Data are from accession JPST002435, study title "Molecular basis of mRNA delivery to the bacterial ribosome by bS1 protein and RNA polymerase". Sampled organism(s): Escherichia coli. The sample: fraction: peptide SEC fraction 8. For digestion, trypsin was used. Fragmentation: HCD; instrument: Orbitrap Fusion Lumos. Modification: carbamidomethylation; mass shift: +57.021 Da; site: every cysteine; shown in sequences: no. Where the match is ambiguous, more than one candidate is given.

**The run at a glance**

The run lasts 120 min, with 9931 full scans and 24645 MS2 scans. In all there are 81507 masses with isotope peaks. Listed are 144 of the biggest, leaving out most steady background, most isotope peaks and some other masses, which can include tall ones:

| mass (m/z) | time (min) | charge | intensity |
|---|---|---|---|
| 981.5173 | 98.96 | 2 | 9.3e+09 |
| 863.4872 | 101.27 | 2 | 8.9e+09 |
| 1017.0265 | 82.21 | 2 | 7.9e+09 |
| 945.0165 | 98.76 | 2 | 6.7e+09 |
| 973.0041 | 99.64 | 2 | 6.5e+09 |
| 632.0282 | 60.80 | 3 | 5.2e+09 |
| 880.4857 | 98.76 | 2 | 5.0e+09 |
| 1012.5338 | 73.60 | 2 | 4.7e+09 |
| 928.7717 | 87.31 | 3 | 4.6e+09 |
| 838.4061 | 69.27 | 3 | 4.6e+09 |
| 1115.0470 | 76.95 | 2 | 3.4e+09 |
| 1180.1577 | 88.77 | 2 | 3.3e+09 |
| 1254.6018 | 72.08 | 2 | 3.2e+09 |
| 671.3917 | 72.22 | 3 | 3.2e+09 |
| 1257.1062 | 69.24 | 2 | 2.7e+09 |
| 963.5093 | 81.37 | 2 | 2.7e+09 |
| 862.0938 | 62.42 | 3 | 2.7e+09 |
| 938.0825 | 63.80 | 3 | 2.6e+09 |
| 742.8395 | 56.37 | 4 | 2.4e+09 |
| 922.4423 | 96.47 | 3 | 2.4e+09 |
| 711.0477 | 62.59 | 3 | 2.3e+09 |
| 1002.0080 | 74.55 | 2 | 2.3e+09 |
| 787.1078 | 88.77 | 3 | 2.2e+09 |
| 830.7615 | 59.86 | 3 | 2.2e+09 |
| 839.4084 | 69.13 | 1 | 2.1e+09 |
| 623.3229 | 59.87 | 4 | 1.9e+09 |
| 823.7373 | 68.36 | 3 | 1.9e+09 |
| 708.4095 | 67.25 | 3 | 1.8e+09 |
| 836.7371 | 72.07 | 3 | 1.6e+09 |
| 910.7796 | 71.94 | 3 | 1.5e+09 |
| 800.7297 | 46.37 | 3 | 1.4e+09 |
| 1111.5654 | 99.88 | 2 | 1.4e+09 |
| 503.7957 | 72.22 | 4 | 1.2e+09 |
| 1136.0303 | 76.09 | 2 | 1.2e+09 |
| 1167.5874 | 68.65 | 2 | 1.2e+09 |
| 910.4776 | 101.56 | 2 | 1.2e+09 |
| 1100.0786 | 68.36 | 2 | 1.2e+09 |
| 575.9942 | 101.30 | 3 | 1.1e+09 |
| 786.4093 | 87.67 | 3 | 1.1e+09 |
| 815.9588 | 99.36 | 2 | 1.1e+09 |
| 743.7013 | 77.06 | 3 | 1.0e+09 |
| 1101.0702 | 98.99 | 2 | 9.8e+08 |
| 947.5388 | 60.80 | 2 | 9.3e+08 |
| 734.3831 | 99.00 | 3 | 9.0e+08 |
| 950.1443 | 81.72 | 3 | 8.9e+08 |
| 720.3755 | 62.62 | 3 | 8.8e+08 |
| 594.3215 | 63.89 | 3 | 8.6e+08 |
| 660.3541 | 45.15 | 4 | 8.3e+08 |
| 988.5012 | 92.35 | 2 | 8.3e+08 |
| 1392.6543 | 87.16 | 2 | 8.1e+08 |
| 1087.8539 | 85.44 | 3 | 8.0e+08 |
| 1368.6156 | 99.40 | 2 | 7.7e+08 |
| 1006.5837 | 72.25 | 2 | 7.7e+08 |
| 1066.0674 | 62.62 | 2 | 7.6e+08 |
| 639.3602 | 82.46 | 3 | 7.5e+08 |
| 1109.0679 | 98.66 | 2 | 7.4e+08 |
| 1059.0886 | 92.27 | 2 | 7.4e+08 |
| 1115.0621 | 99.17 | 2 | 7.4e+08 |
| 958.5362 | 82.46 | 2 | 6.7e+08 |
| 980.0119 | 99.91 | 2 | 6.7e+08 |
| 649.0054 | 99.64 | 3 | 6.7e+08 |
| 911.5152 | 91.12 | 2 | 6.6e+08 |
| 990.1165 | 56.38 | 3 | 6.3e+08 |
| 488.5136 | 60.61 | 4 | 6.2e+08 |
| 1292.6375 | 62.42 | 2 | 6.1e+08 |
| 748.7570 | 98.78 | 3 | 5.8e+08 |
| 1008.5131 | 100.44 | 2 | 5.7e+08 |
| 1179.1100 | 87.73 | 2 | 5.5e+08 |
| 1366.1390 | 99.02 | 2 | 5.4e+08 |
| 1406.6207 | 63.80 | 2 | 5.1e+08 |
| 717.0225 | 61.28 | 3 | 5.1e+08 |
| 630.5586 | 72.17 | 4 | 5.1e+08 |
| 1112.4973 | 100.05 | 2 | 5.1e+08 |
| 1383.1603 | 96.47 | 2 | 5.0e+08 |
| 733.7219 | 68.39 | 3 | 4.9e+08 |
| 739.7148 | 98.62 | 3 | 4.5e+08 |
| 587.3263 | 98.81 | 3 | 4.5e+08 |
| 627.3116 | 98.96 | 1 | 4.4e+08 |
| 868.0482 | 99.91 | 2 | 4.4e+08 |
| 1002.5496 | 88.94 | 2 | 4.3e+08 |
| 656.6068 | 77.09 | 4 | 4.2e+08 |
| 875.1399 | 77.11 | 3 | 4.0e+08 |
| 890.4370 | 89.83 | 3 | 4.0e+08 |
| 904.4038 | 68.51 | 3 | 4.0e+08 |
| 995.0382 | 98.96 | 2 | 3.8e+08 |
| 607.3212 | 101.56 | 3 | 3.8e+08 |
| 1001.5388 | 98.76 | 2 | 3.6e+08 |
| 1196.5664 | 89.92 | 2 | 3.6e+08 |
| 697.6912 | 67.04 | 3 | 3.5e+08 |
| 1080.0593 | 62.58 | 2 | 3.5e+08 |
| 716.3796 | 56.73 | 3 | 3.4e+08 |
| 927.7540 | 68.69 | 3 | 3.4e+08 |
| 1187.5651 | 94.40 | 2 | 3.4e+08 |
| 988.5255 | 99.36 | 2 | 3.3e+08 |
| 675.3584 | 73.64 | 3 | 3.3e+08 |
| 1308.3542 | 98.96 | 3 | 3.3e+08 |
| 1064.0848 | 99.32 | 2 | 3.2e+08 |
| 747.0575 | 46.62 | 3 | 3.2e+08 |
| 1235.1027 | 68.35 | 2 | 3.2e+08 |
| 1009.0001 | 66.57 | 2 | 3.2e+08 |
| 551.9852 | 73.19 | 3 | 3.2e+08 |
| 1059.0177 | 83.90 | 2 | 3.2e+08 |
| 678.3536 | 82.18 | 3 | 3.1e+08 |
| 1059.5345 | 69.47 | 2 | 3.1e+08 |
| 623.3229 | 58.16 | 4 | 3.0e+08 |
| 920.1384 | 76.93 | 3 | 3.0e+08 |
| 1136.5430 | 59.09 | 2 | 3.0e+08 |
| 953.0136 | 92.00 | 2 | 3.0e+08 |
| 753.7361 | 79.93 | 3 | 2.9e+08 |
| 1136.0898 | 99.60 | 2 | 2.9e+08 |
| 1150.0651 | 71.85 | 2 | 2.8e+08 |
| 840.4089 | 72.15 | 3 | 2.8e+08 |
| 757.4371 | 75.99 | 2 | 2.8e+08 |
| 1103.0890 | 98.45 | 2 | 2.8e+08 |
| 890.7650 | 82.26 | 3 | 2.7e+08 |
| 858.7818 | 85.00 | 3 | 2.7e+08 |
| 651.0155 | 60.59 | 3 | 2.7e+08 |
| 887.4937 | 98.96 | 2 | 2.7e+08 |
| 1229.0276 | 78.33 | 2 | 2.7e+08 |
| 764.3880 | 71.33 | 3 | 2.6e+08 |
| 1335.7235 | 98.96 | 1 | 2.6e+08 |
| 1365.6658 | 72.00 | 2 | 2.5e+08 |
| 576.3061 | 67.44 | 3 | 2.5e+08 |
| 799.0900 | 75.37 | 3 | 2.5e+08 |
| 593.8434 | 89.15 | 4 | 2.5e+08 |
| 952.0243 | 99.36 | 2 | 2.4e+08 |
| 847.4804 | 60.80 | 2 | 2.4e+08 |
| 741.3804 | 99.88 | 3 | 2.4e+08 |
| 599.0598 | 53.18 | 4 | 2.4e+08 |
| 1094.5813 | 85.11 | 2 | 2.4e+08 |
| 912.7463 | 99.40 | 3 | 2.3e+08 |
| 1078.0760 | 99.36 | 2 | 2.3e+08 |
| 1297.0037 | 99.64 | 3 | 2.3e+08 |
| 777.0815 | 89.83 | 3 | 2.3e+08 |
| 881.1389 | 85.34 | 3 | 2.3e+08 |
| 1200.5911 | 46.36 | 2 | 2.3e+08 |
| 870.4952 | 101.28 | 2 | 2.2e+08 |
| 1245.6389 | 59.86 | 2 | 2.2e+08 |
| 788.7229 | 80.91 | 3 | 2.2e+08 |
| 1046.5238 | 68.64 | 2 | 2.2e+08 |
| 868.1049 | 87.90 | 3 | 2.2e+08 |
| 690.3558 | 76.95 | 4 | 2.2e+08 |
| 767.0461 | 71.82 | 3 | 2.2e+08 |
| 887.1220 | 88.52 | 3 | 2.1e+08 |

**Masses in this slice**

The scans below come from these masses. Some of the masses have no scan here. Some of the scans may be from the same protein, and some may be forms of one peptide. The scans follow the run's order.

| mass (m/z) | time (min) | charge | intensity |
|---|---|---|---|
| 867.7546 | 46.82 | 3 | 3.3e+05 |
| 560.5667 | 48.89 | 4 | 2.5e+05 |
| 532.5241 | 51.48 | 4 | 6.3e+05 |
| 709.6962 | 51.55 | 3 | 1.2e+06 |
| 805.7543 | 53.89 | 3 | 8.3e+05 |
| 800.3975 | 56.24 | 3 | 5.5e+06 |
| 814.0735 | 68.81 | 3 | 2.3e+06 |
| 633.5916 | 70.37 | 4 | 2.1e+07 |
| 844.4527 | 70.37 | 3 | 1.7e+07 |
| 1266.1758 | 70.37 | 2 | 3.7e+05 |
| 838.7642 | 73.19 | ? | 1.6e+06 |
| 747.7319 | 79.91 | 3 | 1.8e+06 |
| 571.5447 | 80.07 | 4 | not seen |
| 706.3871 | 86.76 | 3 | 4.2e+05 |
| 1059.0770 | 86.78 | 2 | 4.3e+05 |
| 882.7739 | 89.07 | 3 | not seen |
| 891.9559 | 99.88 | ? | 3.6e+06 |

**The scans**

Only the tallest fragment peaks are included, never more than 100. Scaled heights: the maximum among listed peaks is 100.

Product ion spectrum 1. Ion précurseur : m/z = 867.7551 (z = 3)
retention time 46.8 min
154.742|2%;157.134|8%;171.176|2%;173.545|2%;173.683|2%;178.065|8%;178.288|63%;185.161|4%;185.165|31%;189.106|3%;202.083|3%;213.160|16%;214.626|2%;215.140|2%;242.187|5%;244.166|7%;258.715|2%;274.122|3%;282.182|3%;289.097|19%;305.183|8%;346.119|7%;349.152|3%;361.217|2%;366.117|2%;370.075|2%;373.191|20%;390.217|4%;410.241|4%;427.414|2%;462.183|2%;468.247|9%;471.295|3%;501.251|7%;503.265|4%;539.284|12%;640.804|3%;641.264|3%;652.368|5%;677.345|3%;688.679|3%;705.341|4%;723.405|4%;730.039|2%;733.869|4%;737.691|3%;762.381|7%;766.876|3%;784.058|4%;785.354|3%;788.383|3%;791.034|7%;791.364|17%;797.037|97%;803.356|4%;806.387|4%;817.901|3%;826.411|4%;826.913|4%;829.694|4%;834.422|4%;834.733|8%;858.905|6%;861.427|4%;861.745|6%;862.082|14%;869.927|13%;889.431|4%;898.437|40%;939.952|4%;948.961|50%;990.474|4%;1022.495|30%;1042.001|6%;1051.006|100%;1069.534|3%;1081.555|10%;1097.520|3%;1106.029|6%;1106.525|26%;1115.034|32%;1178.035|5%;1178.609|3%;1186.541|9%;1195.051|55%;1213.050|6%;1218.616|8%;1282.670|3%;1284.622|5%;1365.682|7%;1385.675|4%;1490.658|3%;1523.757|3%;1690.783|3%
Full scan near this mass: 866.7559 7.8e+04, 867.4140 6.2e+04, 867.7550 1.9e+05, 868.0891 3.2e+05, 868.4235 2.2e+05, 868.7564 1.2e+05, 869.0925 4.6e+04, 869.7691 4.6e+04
Interpretation: VICQGFTGSQGTFHSE(me)QAIAYGTK (85%)
Assignments:
y(3)+	305.18
y(4)+	468.25
y(5)+	539.28
y(6)+	652.37
y(7)+	723.41
y(10)+	1081.56
y(11)+	1218.62
y(12)+	1365.68
y(13)++	733.87
y(14)+	1523.76
y(14)++	762.38
y(15)++	826.41
y(16)++	869.93
y(17)++	898.44
y(18)++	948.96
y(19)++	1022.50
y(20)++	1051.01
y(21)++	1115.03
y(22)++	1195.05
y(22)+++	797.04
y(23)+++	834.73
b(2)+	213.16
b(3)+	373.19
b(4)+	501.25
b(6)+	705.34
b(7)+	806.39
y(15)-NH3++	817.90
y(17)-H2O++	889.43
y(18)-H2O++	939.95
y(20)-H2O++	1042.00
y(21)-H2O++	1106.03
y(21)-NH3++	1106.53
y(22)-NH3++	1186.54
b(7)-H2O+	788.38
a(2)+	185.17
a(6)+	677.35
precursor-H2O+++	861.75
precursor-NH3+++	862.08
IC internal	274.12
CQ internal	289.10
CQG internal	346.12
y(15)++ 13C	826.91

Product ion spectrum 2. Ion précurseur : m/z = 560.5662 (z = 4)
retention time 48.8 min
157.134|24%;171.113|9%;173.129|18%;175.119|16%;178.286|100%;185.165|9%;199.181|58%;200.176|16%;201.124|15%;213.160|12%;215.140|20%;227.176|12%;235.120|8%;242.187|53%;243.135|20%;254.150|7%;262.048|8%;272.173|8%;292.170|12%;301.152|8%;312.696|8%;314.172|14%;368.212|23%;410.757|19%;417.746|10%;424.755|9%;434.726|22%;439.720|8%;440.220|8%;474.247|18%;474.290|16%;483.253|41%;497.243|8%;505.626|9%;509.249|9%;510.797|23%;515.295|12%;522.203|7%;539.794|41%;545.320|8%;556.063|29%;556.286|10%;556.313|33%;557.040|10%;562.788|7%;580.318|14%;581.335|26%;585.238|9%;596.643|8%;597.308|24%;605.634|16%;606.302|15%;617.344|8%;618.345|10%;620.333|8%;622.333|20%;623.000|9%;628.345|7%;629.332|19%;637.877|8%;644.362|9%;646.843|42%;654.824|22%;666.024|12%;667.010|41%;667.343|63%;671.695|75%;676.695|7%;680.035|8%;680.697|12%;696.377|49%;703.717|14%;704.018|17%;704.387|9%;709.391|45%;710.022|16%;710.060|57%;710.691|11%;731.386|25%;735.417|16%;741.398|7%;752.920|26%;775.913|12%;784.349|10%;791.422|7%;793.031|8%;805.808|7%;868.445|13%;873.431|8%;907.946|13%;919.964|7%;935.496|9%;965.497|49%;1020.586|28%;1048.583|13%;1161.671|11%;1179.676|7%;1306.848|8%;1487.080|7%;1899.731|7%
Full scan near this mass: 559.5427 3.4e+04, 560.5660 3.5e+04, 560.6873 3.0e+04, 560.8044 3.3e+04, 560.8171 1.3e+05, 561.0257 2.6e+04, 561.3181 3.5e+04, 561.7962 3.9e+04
Interpretation: ILKDHQIVVDIPHGEAWLR (99%)
Assignments:
y(1)+	175.12
y(4)+	545.32
y(6)+	731.39
y(7)+	868.45
y(7)++	434.73
y(8)+	965.50
y(8)++	483.25
y(9)++	539.79
y(10)++	597.31
y(11)++	646.84
y(12)++	696.38
y(13)++	752.92
y(17)+++	671.70
y(18)+++	709.39
b(2)+	227.18
b(6)+	735.42
b(6)++	368.21
b(7)++	424.76
b(10)+	1161.67
b(10)++	581.34
b(11)++	637.88
y(8)-H2O++	474.25
a(2)+	199.18
precursor-H2O++++	556.06
precursor-NH3++++	556.31
VVD internal	314.17
KDHQ internal	509.25

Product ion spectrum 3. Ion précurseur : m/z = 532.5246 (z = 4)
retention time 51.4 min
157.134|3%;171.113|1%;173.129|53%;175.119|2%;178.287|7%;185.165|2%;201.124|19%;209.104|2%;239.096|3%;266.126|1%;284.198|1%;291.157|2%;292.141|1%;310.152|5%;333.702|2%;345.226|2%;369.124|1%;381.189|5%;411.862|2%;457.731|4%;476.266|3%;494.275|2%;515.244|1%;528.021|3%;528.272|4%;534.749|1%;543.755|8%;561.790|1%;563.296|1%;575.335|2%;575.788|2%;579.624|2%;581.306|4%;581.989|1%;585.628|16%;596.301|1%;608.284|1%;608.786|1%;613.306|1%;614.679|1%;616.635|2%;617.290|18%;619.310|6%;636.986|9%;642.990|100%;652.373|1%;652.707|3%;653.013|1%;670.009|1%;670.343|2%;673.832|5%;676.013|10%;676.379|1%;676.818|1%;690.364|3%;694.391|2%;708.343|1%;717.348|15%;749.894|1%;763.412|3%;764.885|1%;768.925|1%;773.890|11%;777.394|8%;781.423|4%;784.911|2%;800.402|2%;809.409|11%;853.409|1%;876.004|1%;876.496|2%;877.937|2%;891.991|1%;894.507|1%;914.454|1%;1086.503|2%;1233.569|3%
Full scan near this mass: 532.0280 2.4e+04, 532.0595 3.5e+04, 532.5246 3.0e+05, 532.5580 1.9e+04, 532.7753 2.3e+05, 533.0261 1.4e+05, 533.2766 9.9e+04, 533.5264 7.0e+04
Interpretation: TVATHALSIFGDHSDVMAVR (99%)
Assignments:
y(1)+	175.12
y(3)+	345.23
y(4)+	476.27
y(5)+	575.34
y(6)+	690.36
y(7)+	777.39
y(8)+	914.45
y(8)++	457.73
y(9)++	515.24
y(10)+	1086.50
y(10)++	543.76
y(11)+	1233.57
y(11)++	617.29
y(11)+++	411.86
y(12)++	673.83
y(13)++	717.35
y(14)++	773.89
y(15)++	809.41
y(16)++	877.94
y(16)+++	585.63
y(17)+++	619.31
y(18)+++	642.99
y(19)+++	676.01
b(2)+	201.12
b(6)+	581.31
b(6)++	291.16
b(7)+	694.39
b(8)+	781.42
b(9)+	894.51
y(10)-H2O++	534.75
y(11)-H2O++	608.28
y(13)-H2O++	708.34
y(14)-H2O++	764.89
y(15)-H2O++	800.40
b(6)-H2O+	563.30
b(7)-H2O+	676.38
b(8)-H2O+	763.41
b(9)-H2O+	876.50
a(2)+	173.13
precursor-H2O++++	528.02
precursor-NH3++++	528.27
VA internal	171.11
HA internal	209.10
ATH-H2O internal	292.14
ATH internal	310.15
ATHA internal	381.19
y(11)-H2O++ 13C	608.79

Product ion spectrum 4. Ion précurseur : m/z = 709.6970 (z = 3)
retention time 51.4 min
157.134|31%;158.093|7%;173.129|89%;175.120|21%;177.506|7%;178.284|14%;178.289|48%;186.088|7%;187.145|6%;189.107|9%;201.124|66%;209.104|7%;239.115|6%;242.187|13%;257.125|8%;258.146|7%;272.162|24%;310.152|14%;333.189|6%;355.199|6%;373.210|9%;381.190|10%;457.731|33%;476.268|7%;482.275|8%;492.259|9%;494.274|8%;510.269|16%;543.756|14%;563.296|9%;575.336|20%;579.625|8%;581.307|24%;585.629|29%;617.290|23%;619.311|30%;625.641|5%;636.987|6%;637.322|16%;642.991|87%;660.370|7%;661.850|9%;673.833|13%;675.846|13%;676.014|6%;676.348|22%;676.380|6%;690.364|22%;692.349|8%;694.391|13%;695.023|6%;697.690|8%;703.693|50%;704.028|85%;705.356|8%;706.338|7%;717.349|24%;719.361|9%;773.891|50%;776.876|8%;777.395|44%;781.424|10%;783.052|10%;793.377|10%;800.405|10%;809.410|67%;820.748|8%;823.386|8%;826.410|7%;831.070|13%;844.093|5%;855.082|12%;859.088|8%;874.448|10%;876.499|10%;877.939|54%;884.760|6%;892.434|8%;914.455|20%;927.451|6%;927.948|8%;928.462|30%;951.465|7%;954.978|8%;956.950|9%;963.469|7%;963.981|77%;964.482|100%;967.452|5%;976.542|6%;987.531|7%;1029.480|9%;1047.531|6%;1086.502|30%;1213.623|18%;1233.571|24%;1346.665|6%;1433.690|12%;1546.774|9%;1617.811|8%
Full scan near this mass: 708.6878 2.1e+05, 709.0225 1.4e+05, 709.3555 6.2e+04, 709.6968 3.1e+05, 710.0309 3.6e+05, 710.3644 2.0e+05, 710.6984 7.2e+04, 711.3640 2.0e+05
The same neutral mass as scan 3, at another charge and at about the same time. Shared peaks include that scan's y(12)++, y(13)++, y(14)++, y(15)++, y(16)++, y(17)+++, y(18)+++ and y(19)+++.
Interpretation: TVATHALSIFGDHSDVMAVR (99%)
Assignments:
y(1)+	175.12
y(4)+	476.27
y(5)+	575.34
y(6)+	690.36
y(7)+	777.40
y(8)+	914.46
y(8)++	457.73
y(9)+	1029.48
y(10)+	1086.50
y(10)++	543.76
y(11)+	1233.57
y(11)++	617.29
y(12)+	1346.67
y(12)++	673.83
y(13)+	1433.69
y(13)++	717.35
y(14)+	1546.77
y(14)++	773.89
y(15)+	1617.81
y(15)++	809.41
y(16)++	877.94
y(17)++	928.46
y(17)+++	619.31
y(18)++	963.98
y(18)+++	642.99
y(19)+++	676.01
b(2)+	201.12
b(3)+	272.16
b(4)+	373.21
b(5)+	510.27
b(6)+	581.31
b(7)+	694.39
b(8)+	781.42
b(12)+	1213.62
b(13)++	675.85
b(14)++	719.36
b(15)++	776.88
b(16)++	826.41
b(18)++	927.45
y(1)-NH3+	158.09
y(15)-H2O++	800.41
y(18)-H2O++	954.98
b(4)-H2O+	355.20
b(5)-H2O+	492.26
b(6)-H2O+	563.30
b(7)-H2O+	676.38
b(9)-H2O+	876.50
a(2)+	173.13
a(5)+	482.28
precursor-H2O+++	703.69
HA internal	209.10
TH internal	239.12
ATH internal	310.15
ATHA internal	381.19
precursor-H2O+++ 13C	704.03
b(18)++ 13C	927.95
y(18)++ 13C	964.48

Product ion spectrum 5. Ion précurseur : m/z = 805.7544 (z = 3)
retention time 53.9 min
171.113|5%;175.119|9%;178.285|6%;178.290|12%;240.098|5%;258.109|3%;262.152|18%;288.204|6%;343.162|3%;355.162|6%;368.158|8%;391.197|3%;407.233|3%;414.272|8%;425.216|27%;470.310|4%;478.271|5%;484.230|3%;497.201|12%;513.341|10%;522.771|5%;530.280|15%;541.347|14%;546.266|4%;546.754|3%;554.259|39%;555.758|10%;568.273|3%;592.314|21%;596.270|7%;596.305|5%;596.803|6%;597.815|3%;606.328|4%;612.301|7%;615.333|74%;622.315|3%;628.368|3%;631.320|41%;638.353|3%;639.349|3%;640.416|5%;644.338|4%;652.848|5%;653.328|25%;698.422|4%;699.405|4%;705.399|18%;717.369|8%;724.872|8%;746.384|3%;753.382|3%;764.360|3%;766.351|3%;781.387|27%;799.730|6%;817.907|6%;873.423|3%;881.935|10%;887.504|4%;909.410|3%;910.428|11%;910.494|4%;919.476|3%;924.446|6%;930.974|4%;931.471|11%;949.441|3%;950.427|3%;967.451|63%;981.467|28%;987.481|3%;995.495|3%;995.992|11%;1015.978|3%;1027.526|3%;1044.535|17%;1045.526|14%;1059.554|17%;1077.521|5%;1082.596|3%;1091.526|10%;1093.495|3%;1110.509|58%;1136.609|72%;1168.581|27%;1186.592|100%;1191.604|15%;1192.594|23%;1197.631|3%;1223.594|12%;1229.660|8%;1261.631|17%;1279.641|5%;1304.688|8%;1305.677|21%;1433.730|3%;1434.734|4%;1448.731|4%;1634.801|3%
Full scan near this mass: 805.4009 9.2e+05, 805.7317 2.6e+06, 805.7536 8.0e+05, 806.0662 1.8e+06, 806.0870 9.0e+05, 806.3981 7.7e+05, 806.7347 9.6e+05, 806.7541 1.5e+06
Interpretation: none found

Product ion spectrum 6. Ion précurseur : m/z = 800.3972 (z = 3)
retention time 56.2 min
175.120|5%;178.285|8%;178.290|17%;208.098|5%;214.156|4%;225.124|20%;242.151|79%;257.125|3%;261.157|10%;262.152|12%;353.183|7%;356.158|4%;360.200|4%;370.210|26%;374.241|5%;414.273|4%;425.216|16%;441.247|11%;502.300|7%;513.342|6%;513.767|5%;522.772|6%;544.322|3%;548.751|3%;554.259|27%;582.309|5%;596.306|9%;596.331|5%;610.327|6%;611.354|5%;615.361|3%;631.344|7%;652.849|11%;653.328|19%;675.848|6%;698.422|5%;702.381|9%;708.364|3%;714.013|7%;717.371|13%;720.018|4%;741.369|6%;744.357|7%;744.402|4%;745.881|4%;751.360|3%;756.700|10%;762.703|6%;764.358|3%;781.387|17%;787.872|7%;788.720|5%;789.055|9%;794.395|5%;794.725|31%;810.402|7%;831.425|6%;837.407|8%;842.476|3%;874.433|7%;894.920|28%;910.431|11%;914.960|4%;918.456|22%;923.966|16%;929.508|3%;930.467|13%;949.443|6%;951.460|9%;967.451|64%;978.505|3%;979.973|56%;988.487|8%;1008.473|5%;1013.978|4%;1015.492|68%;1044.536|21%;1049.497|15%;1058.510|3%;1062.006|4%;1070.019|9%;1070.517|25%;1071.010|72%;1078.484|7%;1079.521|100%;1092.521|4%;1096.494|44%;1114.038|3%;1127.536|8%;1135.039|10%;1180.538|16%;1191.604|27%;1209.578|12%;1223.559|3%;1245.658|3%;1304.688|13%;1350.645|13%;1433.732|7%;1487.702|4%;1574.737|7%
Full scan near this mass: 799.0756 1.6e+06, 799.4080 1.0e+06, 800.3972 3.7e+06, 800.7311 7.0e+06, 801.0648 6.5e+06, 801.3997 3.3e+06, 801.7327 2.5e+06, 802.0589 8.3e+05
Interpretation: LQQAGIDVSHGLMMSEAEQLNK (99%)
Assignments:
y(2)+	261.16
y(3)+	374.24
y(4)+	502.30
y(5)+	631.34
y(6)+	702.38
y(7)+	831.43
y(8)+	918.46
y(9)+	1049.50
y(10)+	1180.54
y(12)+	1350.65
y(13)+	1487.70
y(13)++	744.36
y(14)+	1574.74
y(14)++	787.87
y(15)++	837.41
y(16)++	894.92
y(17)++	951.46
y(18)++	979.97
y(19)++	1015.49
y(20)++	1079.52
y(20)+++	720.02
y(21)+++	762.70
b(2)+	242.15
b(3)+	370.21
b(4)+	441.25
b(6)+	611.35
b(12)++	610.33
b(13)++	675.85
b(14)++	741.37
b(18)++	949.44
b(20)++	1070.02
y(20)-H2O++	1070.52
y(20)-NH3++	1071.01
y(21)-NH3++	1135.04
b(2)-NH3+	225.12
b(3)-NH3+	353.18
b(7)-H2O+	708.36
a(2)+	214.16
precursor-H2O+++	794.40
precursor-NH3+++	794.73
QQ internal	257.13
Likely also present: KATIVNAGSSDFLEGEQVEYSR (3+), giving y(1)+ 175.12, y(2)+ 262.15, b(4)+ 414.27, y(3)+ 425.22, b(5)+ 513.34, y(4)+ 554.26, y(5)+ 653.33, b(7)+ 698.42, y(6)+ 781.39, b(9)+ 842.48, y(7)+ 910.43, b(10)+ 929.51, y(8)+ 967.45, b(11)+ 1044.54, y(9)+ 1096.49, b(12)+ 1191.60, y(10)+ 1209.58, b(13)+ 1304.69, b(14)+ 1433.73

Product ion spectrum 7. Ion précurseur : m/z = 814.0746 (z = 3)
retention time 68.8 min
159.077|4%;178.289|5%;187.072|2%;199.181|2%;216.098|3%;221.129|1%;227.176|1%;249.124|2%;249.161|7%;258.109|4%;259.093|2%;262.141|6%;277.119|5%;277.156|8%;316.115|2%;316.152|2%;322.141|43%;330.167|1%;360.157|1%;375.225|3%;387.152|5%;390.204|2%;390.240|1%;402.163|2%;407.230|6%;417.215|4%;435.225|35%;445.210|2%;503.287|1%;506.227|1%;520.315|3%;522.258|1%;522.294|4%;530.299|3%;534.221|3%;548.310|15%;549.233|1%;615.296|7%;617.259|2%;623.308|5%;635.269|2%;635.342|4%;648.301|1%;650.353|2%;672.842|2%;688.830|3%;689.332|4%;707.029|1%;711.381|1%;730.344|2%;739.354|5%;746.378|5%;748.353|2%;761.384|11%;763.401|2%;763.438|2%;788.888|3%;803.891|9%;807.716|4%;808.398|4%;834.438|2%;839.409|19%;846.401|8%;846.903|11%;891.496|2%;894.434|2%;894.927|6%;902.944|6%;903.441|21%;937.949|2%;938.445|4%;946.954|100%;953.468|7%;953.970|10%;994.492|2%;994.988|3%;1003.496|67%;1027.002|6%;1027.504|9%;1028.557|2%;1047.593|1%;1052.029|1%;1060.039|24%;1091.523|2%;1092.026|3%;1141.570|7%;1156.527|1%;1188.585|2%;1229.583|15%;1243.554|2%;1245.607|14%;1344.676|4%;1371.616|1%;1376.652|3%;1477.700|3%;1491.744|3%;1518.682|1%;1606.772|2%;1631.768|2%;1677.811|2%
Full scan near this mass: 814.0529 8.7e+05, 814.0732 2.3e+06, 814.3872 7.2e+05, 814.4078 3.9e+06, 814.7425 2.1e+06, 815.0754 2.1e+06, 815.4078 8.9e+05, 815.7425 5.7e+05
Interpretation: SAYLISQADFVGCHQLQFIDK (99%)
Assignments:
y(2)+	262.14
y(3)+	375.23
y(4)+	522.29
y(5)+	650.35
y(6)+	763.44
y(7)+	891.50
y(8)+	1028.56
y(9)+	1188.59
y(10)+	1245.61
y(10)++	623.31
y(11)+	1344.68
y(11)++	672.84
y(12)+	1491.74
y(12)++	746.38
y(13)+	1606.77
y(13)++	803.89
y(14)+	1677.81
y(14)++	839.41
y(15)++	903.44
y(16)++	946.95
y(17)++	1003.50
y(18)++	1060.04
y(18)+++	707.03
y(19)++	1141.57
y(19)+++	761.38
b(2)+	159.08
b(3)+	322.14
b(4)+	435.23
b(5)+	548.31
b(6)+	635.34
b(7)+	763.40
b(8)+	834.44
y(15)-H2O++	894.43
y(15)-NH3++	894.93
y(16)-H2O++	937.95
y(16)-NH3++	938.45
y(17)-H2O++	994.49
y(17)-NH3++	994.99
b(4)-H2O+	417.22
b(5)-H2O+	530.30
a(4)+	407.23
a(5)+	520.32
precursor-NH3+++	808.40
AD internal	187.07
LI-CO internal	199.18
SQ internal	216.10
LI internal	227.18
YL-CO internal	249.16
YL internal	277.16
YLI internal	390.24
SQAD internal	402.16
Likely also present: AGEEFTIDVTFPEEYHAENLK (3+), giving b(3)+ 258.11, b(4)+ 387.15, y(4)+ 503.29, b(5)+ 534.22, b(6)+ 635.27, y(6)+ 711.38, b(7)+ 748.35, y(10)+ 1229.58, y(11)+ 1376.65, y(12)+ 1477.70

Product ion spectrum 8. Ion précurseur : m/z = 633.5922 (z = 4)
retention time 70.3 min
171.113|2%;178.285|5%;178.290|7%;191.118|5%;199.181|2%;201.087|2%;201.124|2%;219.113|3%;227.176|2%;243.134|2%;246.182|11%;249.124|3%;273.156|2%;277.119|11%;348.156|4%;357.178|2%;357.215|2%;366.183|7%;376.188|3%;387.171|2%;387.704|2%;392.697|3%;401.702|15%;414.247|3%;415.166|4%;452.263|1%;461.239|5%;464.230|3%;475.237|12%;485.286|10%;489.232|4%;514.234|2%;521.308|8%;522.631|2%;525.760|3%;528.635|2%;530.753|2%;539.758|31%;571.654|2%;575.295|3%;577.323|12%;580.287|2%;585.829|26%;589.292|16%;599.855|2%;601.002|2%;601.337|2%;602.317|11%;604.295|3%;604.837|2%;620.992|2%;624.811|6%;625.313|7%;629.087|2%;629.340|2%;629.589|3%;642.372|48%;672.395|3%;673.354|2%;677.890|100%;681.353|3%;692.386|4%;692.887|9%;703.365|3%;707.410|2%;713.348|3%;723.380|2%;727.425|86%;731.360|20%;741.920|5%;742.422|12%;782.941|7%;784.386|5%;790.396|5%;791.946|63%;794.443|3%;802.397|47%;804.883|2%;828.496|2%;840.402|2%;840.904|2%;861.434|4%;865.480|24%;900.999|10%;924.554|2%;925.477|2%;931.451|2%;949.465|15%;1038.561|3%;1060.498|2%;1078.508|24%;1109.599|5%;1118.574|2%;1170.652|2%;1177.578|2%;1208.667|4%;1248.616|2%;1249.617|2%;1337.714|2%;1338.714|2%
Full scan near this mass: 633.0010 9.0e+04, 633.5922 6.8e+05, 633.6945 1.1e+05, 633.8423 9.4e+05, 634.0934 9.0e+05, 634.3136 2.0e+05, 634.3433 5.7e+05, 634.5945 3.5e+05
Interpretation: SGKSELEAFEVALENVRPTVEVK (99%)
Assignments:
y(2)+	246.18
y(6)+	672.40
y(7)+	828.50
y(9)++	521.31
y(10)+	1170.65
y(10)++	585.83
y(11)++	642.37
y(12)++	677.89
y(12)+++	452.26
y(13)++	727.43
y(13)+++	485.29
y(14)++	791.95
y(15)++	865.48
y(15)+++	577.32
y(16)++	901.00
y(16)+++	601.00
b(3)+	273.16
b(5)+	489.23
b(6)+	602.32
b(7)+	731.36
b(7)++	366.18
b(8)+	802.40
b(8)++	401.70
b(9)+	949.47
b(9)++	475.24
b(10)+	1078.51
b(10)++	539.76
b(11)+	1177.58
b(11)++	589.29
b(12)+	1248.62
b(12)++	624.81
b(13)++	681.35
y(3)-H2O+	357.22
y(14)-H2O++	782.94
b(7)-H2O+	713.35
b(7)-H2O++	357.18
b(8)-H2O+	784.39
b(8)-H2O++	392.70
b(9)-H2O+	931.45
b(10)-H2O+	1060.50
b(10)-H2O++	530.75
b(11)-H2O++	580.29
a(5)+	461.24
precursor-H2O++++	629.09
precursor-NH3++++	629.34
VA internal	171.11
AF-CO internal	191.12
EA internal	201.09
TV internal	201.12
AF internal	219.11
EL internal	243.13
FE-CO internal	249.12
FE internal	277.12
EAF internal	348.16
FEV internal	376.19
y(16)+++ 13C	601.34
b(12)++ 13C	625.31
precursor-NH3++++ 13C	629.59
b(12)+ 13C	1249.62
Likely also present: ILVAVGNISGIASVDDQVK (3+), giving b(2)+ 227.18, y(5)+ 604.30, y(6)+ 703.37, y(7)+ 790.40, y(8)+ 861.43, b(10)+ 924.55, y(11)+ 1118.57

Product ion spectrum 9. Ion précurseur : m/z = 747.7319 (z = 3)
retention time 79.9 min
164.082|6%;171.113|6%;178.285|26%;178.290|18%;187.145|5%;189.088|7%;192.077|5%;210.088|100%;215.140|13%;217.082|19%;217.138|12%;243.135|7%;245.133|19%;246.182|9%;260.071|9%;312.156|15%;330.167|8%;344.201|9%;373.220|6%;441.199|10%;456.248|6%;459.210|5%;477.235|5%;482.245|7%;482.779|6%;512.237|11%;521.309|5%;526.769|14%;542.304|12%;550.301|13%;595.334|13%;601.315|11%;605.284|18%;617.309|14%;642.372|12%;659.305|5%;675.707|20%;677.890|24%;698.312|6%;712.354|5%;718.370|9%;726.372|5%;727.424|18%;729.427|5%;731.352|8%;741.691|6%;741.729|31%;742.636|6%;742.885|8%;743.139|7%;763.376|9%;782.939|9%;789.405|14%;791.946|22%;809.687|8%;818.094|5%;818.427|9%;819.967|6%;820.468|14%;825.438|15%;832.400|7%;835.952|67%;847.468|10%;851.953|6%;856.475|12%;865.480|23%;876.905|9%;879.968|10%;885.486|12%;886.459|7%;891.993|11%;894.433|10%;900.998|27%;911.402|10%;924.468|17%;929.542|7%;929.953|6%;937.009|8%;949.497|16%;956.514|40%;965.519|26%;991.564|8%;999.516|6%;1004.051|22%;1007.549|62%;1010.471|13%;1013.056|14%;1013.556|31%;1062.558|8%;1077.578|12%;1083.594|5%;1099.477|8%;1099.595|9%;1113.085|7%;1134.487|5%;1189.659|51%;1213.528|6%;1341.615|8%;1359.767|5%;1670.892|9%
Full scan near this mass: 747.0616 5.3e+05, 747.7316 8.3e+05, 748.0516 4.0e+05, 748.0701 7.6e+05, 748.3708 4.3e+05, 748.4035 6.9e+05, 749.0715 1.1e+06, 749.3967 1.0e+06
Interpretation: SELEAFE(-h2o)VALENVRPTVEVK (45%) or SELE(-h2o)AFEVALENVRPTVEVK (40%)
These differ only in where the modification sits.
Assignments, taking the likeliest candidate:
y(2)+	246.18
y(9)++	521.31
y(11)++	642.37
y(12)++	677.89
y(13)++	727.42
y(14)++	782.94
y(15)++	856.48
y(16)++	891.99
y(17)++	956.51
y(18)++	1013.06
y(18)+++	675.71
y(19)++	1077.58
b(2)+	217.08
b(3)+	330.17
b(4)+	459.21
y(15)-H2O++	847.47
y(18)-H2O++	1004.05
b(3)-H2O+	312.16
b(4)-H2O+	441.20
b(5)-H2O+	512.24
b(6)-H2O+	659.31
a(2)+	189.09
precursor-H2O+++	741.73
LENV internal	456.25
y(18)++ 13C	1013.56

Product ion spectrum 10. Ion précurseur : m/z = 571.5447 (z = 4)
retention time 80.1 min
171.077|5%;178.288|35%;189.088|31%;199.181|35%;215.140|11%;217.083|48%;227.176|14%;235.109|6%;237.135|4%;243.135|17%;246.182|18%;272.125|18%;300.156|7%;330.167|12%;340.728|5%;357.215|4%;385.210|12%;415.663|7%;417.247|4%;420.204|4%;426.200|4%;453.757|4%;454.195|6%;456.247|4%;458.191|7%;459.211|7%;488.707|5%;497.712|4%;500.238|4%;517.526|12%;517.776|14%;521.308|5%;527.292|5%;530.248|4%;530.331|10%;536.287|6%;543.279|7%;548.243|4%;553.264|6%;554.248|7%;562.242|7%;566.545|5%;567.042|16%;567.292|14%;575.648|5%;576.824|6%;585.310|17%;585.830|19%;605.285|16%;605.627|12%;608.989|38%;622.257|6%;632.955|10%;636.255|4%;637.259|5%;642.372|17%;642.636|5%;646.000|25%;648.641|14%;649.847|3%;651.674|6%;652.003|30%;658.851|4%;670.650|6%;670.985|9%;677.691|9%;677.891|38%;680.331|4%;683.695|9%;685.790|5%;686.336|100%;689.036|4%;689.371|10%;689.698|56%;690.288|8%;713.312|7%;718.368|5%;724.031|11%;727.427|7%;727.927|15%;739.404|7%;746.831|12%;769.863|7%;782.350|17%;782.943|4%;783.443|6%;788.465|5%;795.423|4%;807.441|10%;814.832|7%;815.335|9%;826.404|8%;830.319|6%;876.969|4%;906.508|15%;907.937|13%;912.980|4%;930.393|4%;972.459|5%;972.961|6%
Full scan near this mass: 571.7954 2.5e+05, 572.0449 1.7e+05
Compared with scan 8, this peptide measures about 248.19 Da lighter. Recurring here: scan 8's y(2)+, y(9)++, y(10)++, y(11)++, y(12)++ and y(13)++. Moved by the same mass: that scan's b(10)+ to 830.32 (b(7)+ here).
Interpretation: SELEAFEVALENVRPTVEVK with an aluminium ion in place of three protons (+23.958 Da); the site is not settled (90%)
Assignments:
y(2)+	246.18
y(9)++	521.31
y(10)++	585.83
y(11)++	642.37
y(12)++	677.89
y(13)++	727.43
y(14)+++	536.29
y(15)+++	585.31
y(16)++	912.98
y(16)+++	608.99
y(17)+++	652.00
y(18)+++	689.70
y(18)++++	517.53
b(2)+	217.08
b(3)+	330.17
b(4)+	459.21
b(5)+	530.25
b(7)+	830.32
y(3)-H2O+	357.22
y(10)-H2O++	576.82
a(2)+	189.09
precursor-H2O++++	567.04
precursor-NH3++++	567.29
LENV internal	456.25
y(18)++++ 13C	517.78

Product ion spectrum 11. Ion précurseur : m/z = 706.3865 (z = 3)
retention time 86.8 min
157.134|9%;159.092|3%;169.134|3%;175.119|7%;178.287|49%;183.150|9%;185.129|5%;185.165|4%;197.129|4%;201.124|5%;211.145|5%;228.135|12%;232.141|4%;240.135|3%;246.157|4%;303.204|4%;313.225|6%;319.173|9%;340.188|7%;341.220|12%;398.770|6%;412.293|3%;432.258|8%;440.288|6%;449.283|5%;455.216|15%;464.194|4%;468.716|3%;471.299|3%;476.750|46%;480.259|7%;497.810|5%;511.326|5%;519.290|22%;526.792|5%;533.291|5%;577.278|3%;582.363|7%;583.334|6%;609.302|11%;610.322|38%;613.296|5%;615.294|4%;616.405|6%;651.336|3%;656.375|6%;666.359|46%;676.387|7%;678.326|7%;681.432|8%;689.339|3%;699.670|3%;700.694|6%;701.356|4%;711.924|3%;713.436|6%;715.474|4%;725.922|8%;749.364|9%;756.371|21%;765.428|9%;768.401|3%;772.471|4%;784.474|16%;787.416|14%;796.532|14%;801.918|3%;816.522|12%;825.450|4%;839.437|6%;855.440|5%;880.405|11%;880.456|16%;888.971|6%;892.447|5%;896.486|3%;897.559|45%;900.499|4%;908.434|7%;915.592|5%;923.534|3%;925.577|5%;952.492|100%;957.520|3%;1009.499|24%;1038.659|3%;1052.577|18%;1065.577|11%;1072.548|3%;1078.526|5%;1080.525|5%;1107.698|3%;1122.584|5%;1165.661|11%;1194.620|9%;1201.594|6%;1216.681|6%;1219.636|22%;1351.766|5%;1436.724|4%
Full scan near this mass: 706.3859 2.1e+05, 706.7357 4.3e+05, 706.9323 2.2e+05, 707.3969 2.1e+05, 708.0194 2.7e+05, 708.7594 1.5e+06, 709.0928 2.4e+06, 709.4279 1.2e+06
Interpretation: GVAIVAAVNQELPVFEYAAR (99%)
Assignments:
y(1)+	175.12
y(2)+	246.16
y(4)+	480.26
y(5)+	609.30
y(6)+	756.37
y(7)+	855.44
y(8)+	952.49
y(8)++	476.75
y(9)+	1065.58
y(9)++	533.29
y(10)+	1194.62
y(12)+	1436.72
y(13)++	768.40
y(15)++	839.44
y(16)++	888.97
b(3)+	228.14
b(4)+	341.22
b(5)+	440.29
b(6)+	511.33
b(7)+	582.36
b(8)+	681.43
b(10)+	923.53
b(11)+	1052.58
b(12)+	1165.66
y(16)-NH3++	880.46
a(4)+	313.23
a(5)+	412.29
ELP internal	340.19
Likely also present: RVGETLMIGDEVTVTVLGVK (3+), giving y(3)+ 303.20, y(6)+ 616.41, b(6)+ 656.38, y(7)+ 715.47, b(7)+ 787.42, y(8)+ 816.52, b(8)+ 900.50, y(9)+ 915.59, b(9)+ 957.52, b(10)+ 1072.55, b(11)+ 1201.59, y(12)+ 1216.68

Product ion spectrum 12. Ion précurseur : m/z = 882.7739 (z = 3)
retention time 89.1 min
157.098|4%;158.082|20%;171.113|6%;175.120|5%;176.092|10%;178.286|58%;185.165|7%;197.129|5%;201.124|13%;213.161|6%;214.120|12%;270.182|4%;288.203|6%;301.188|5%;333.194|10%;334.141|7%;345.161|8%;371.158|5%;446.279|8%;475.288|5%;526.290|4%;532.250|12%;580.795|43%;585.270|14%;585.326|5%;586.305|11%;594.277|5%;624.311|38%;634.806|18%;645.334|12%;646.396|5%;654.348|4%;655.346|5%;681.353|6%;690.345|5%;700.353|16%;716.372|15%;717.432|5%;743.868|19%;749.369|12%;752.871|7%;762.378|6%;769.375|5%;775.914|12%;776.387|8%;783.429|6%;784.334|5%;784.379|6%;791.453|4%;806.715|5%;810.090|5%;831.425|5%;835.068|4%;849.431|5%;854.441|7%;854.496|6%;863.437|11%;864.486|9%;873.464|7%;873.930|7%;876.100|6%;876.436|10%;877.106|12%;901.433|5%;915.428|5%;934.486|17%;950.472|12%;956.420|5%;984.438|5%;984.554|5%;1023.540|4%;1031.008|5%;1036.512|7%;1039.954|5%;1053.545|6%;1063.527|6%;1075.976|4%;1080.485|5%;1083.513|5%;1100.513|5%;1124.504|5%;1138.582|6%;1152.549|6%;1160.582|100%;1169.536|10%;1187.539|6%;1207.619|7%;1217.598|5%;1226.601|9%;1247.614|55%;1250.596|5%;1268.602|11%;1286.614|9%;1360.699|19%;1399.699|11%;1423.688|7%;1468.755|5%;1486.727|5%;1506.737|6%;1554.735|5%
Interpretation: VNMLQYSTYSVISPEGCASILWK (99%)
Assignments:
y(2)+	333.19
y(3)+	446.28
y(5)+	646.40
y(6)+	717.43
y(8)+	934.49
y(9)+	1063.53
y(10)+	1160.58
y(10)++	580.80
y(11)+	1247.61
y(11)++	624.31
y(12)+	1360.70
y(18)++	1031.01
b(2)+	214.12
b(3)+	345.16
b(5)+	586.31
b(6)+	749.37
b(9)+	1100.51
b(10)+	1187.54
b(11)+	1286.61
b(12)+	1399.70
b(13)+	1486.73
b(10)-H2O+	1169.54
b(11)-H2O+	1268.60
precursor-NH3+++	877.11
VI-CO internal	185.17
IS internal	201.12
VI internal	213.16
SPEG internal	371.16

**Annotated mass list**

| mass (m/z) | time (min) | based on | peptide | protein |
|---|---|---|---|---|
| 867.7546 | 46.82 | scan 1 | VICQGFTGSQGTFHSE(me)QAIAYGTK | sucD |
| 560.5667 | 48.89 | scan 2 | ILKDHQIVVDIPHGEAWLR | fre |
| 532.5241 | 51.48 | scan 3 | TVATHALSIFGDHSDVMAVR | ydbK |
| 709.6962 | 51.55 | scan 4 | TVATHALSIFGDHSDVMAVR | ydbK |
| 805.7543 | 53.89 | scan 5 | not assigned | - |
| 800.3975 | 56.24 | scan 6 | LQQAGIDVSHGLMMSEAEQLNK | ribD |
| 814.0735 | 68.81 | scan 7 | SAYLISQADFVGCHQLQFIDK | ydbK |
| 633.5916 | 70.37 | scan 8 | SGKSELEAFEVALENVRPTVEVK | rpsG |
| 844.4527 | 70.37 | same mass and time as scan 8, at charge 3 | SGKSELEAFEVALENVRPTVEVK | rpsG |
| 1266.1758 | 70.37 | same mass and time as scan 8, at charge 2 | SGKSELEAFEVALENVRPTVEVK | rpsG |
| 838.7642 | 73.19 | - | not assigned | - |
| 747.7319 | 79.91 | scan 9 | SELEAFE(-h2o)VALENVRPTVEVK (site uncertain) | rpsG |
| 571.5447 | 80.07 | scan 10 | SELEAFEVALENVRPTVEVK, carrying an aluminium ion in place of three protons (+23.958 Da) at an undetermined site | rpsG |
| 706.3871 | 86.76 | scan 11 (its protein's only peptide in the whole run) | GVAIVAAVNQELPVFEYAAR | ruvC (rests on one peptide) |
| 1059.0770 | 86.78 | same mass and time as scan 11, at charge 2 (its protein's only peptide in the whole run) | GVAIVAAVNQELPVFEYAAR | ruvC (rests on one peptide) |
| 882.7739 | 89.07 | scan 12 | VNMLQYSTYSVISPEGCASILWK | accA |
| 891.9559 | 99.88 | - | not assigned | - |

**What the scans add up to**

- Scans 3, 4 and 7: 2 peptides of Probable pyruvate-flavodoxin oxidoreductase (ydbK, P52647). These scans cover residues 111-130 and 477-497 of its 1174 residues.
- Scans 8, 9 and 10: 2 peptides of Small ribosomal subunit protein uS7 (rpsG, P02359). These scans cover residues 54-76 of its 179 residues.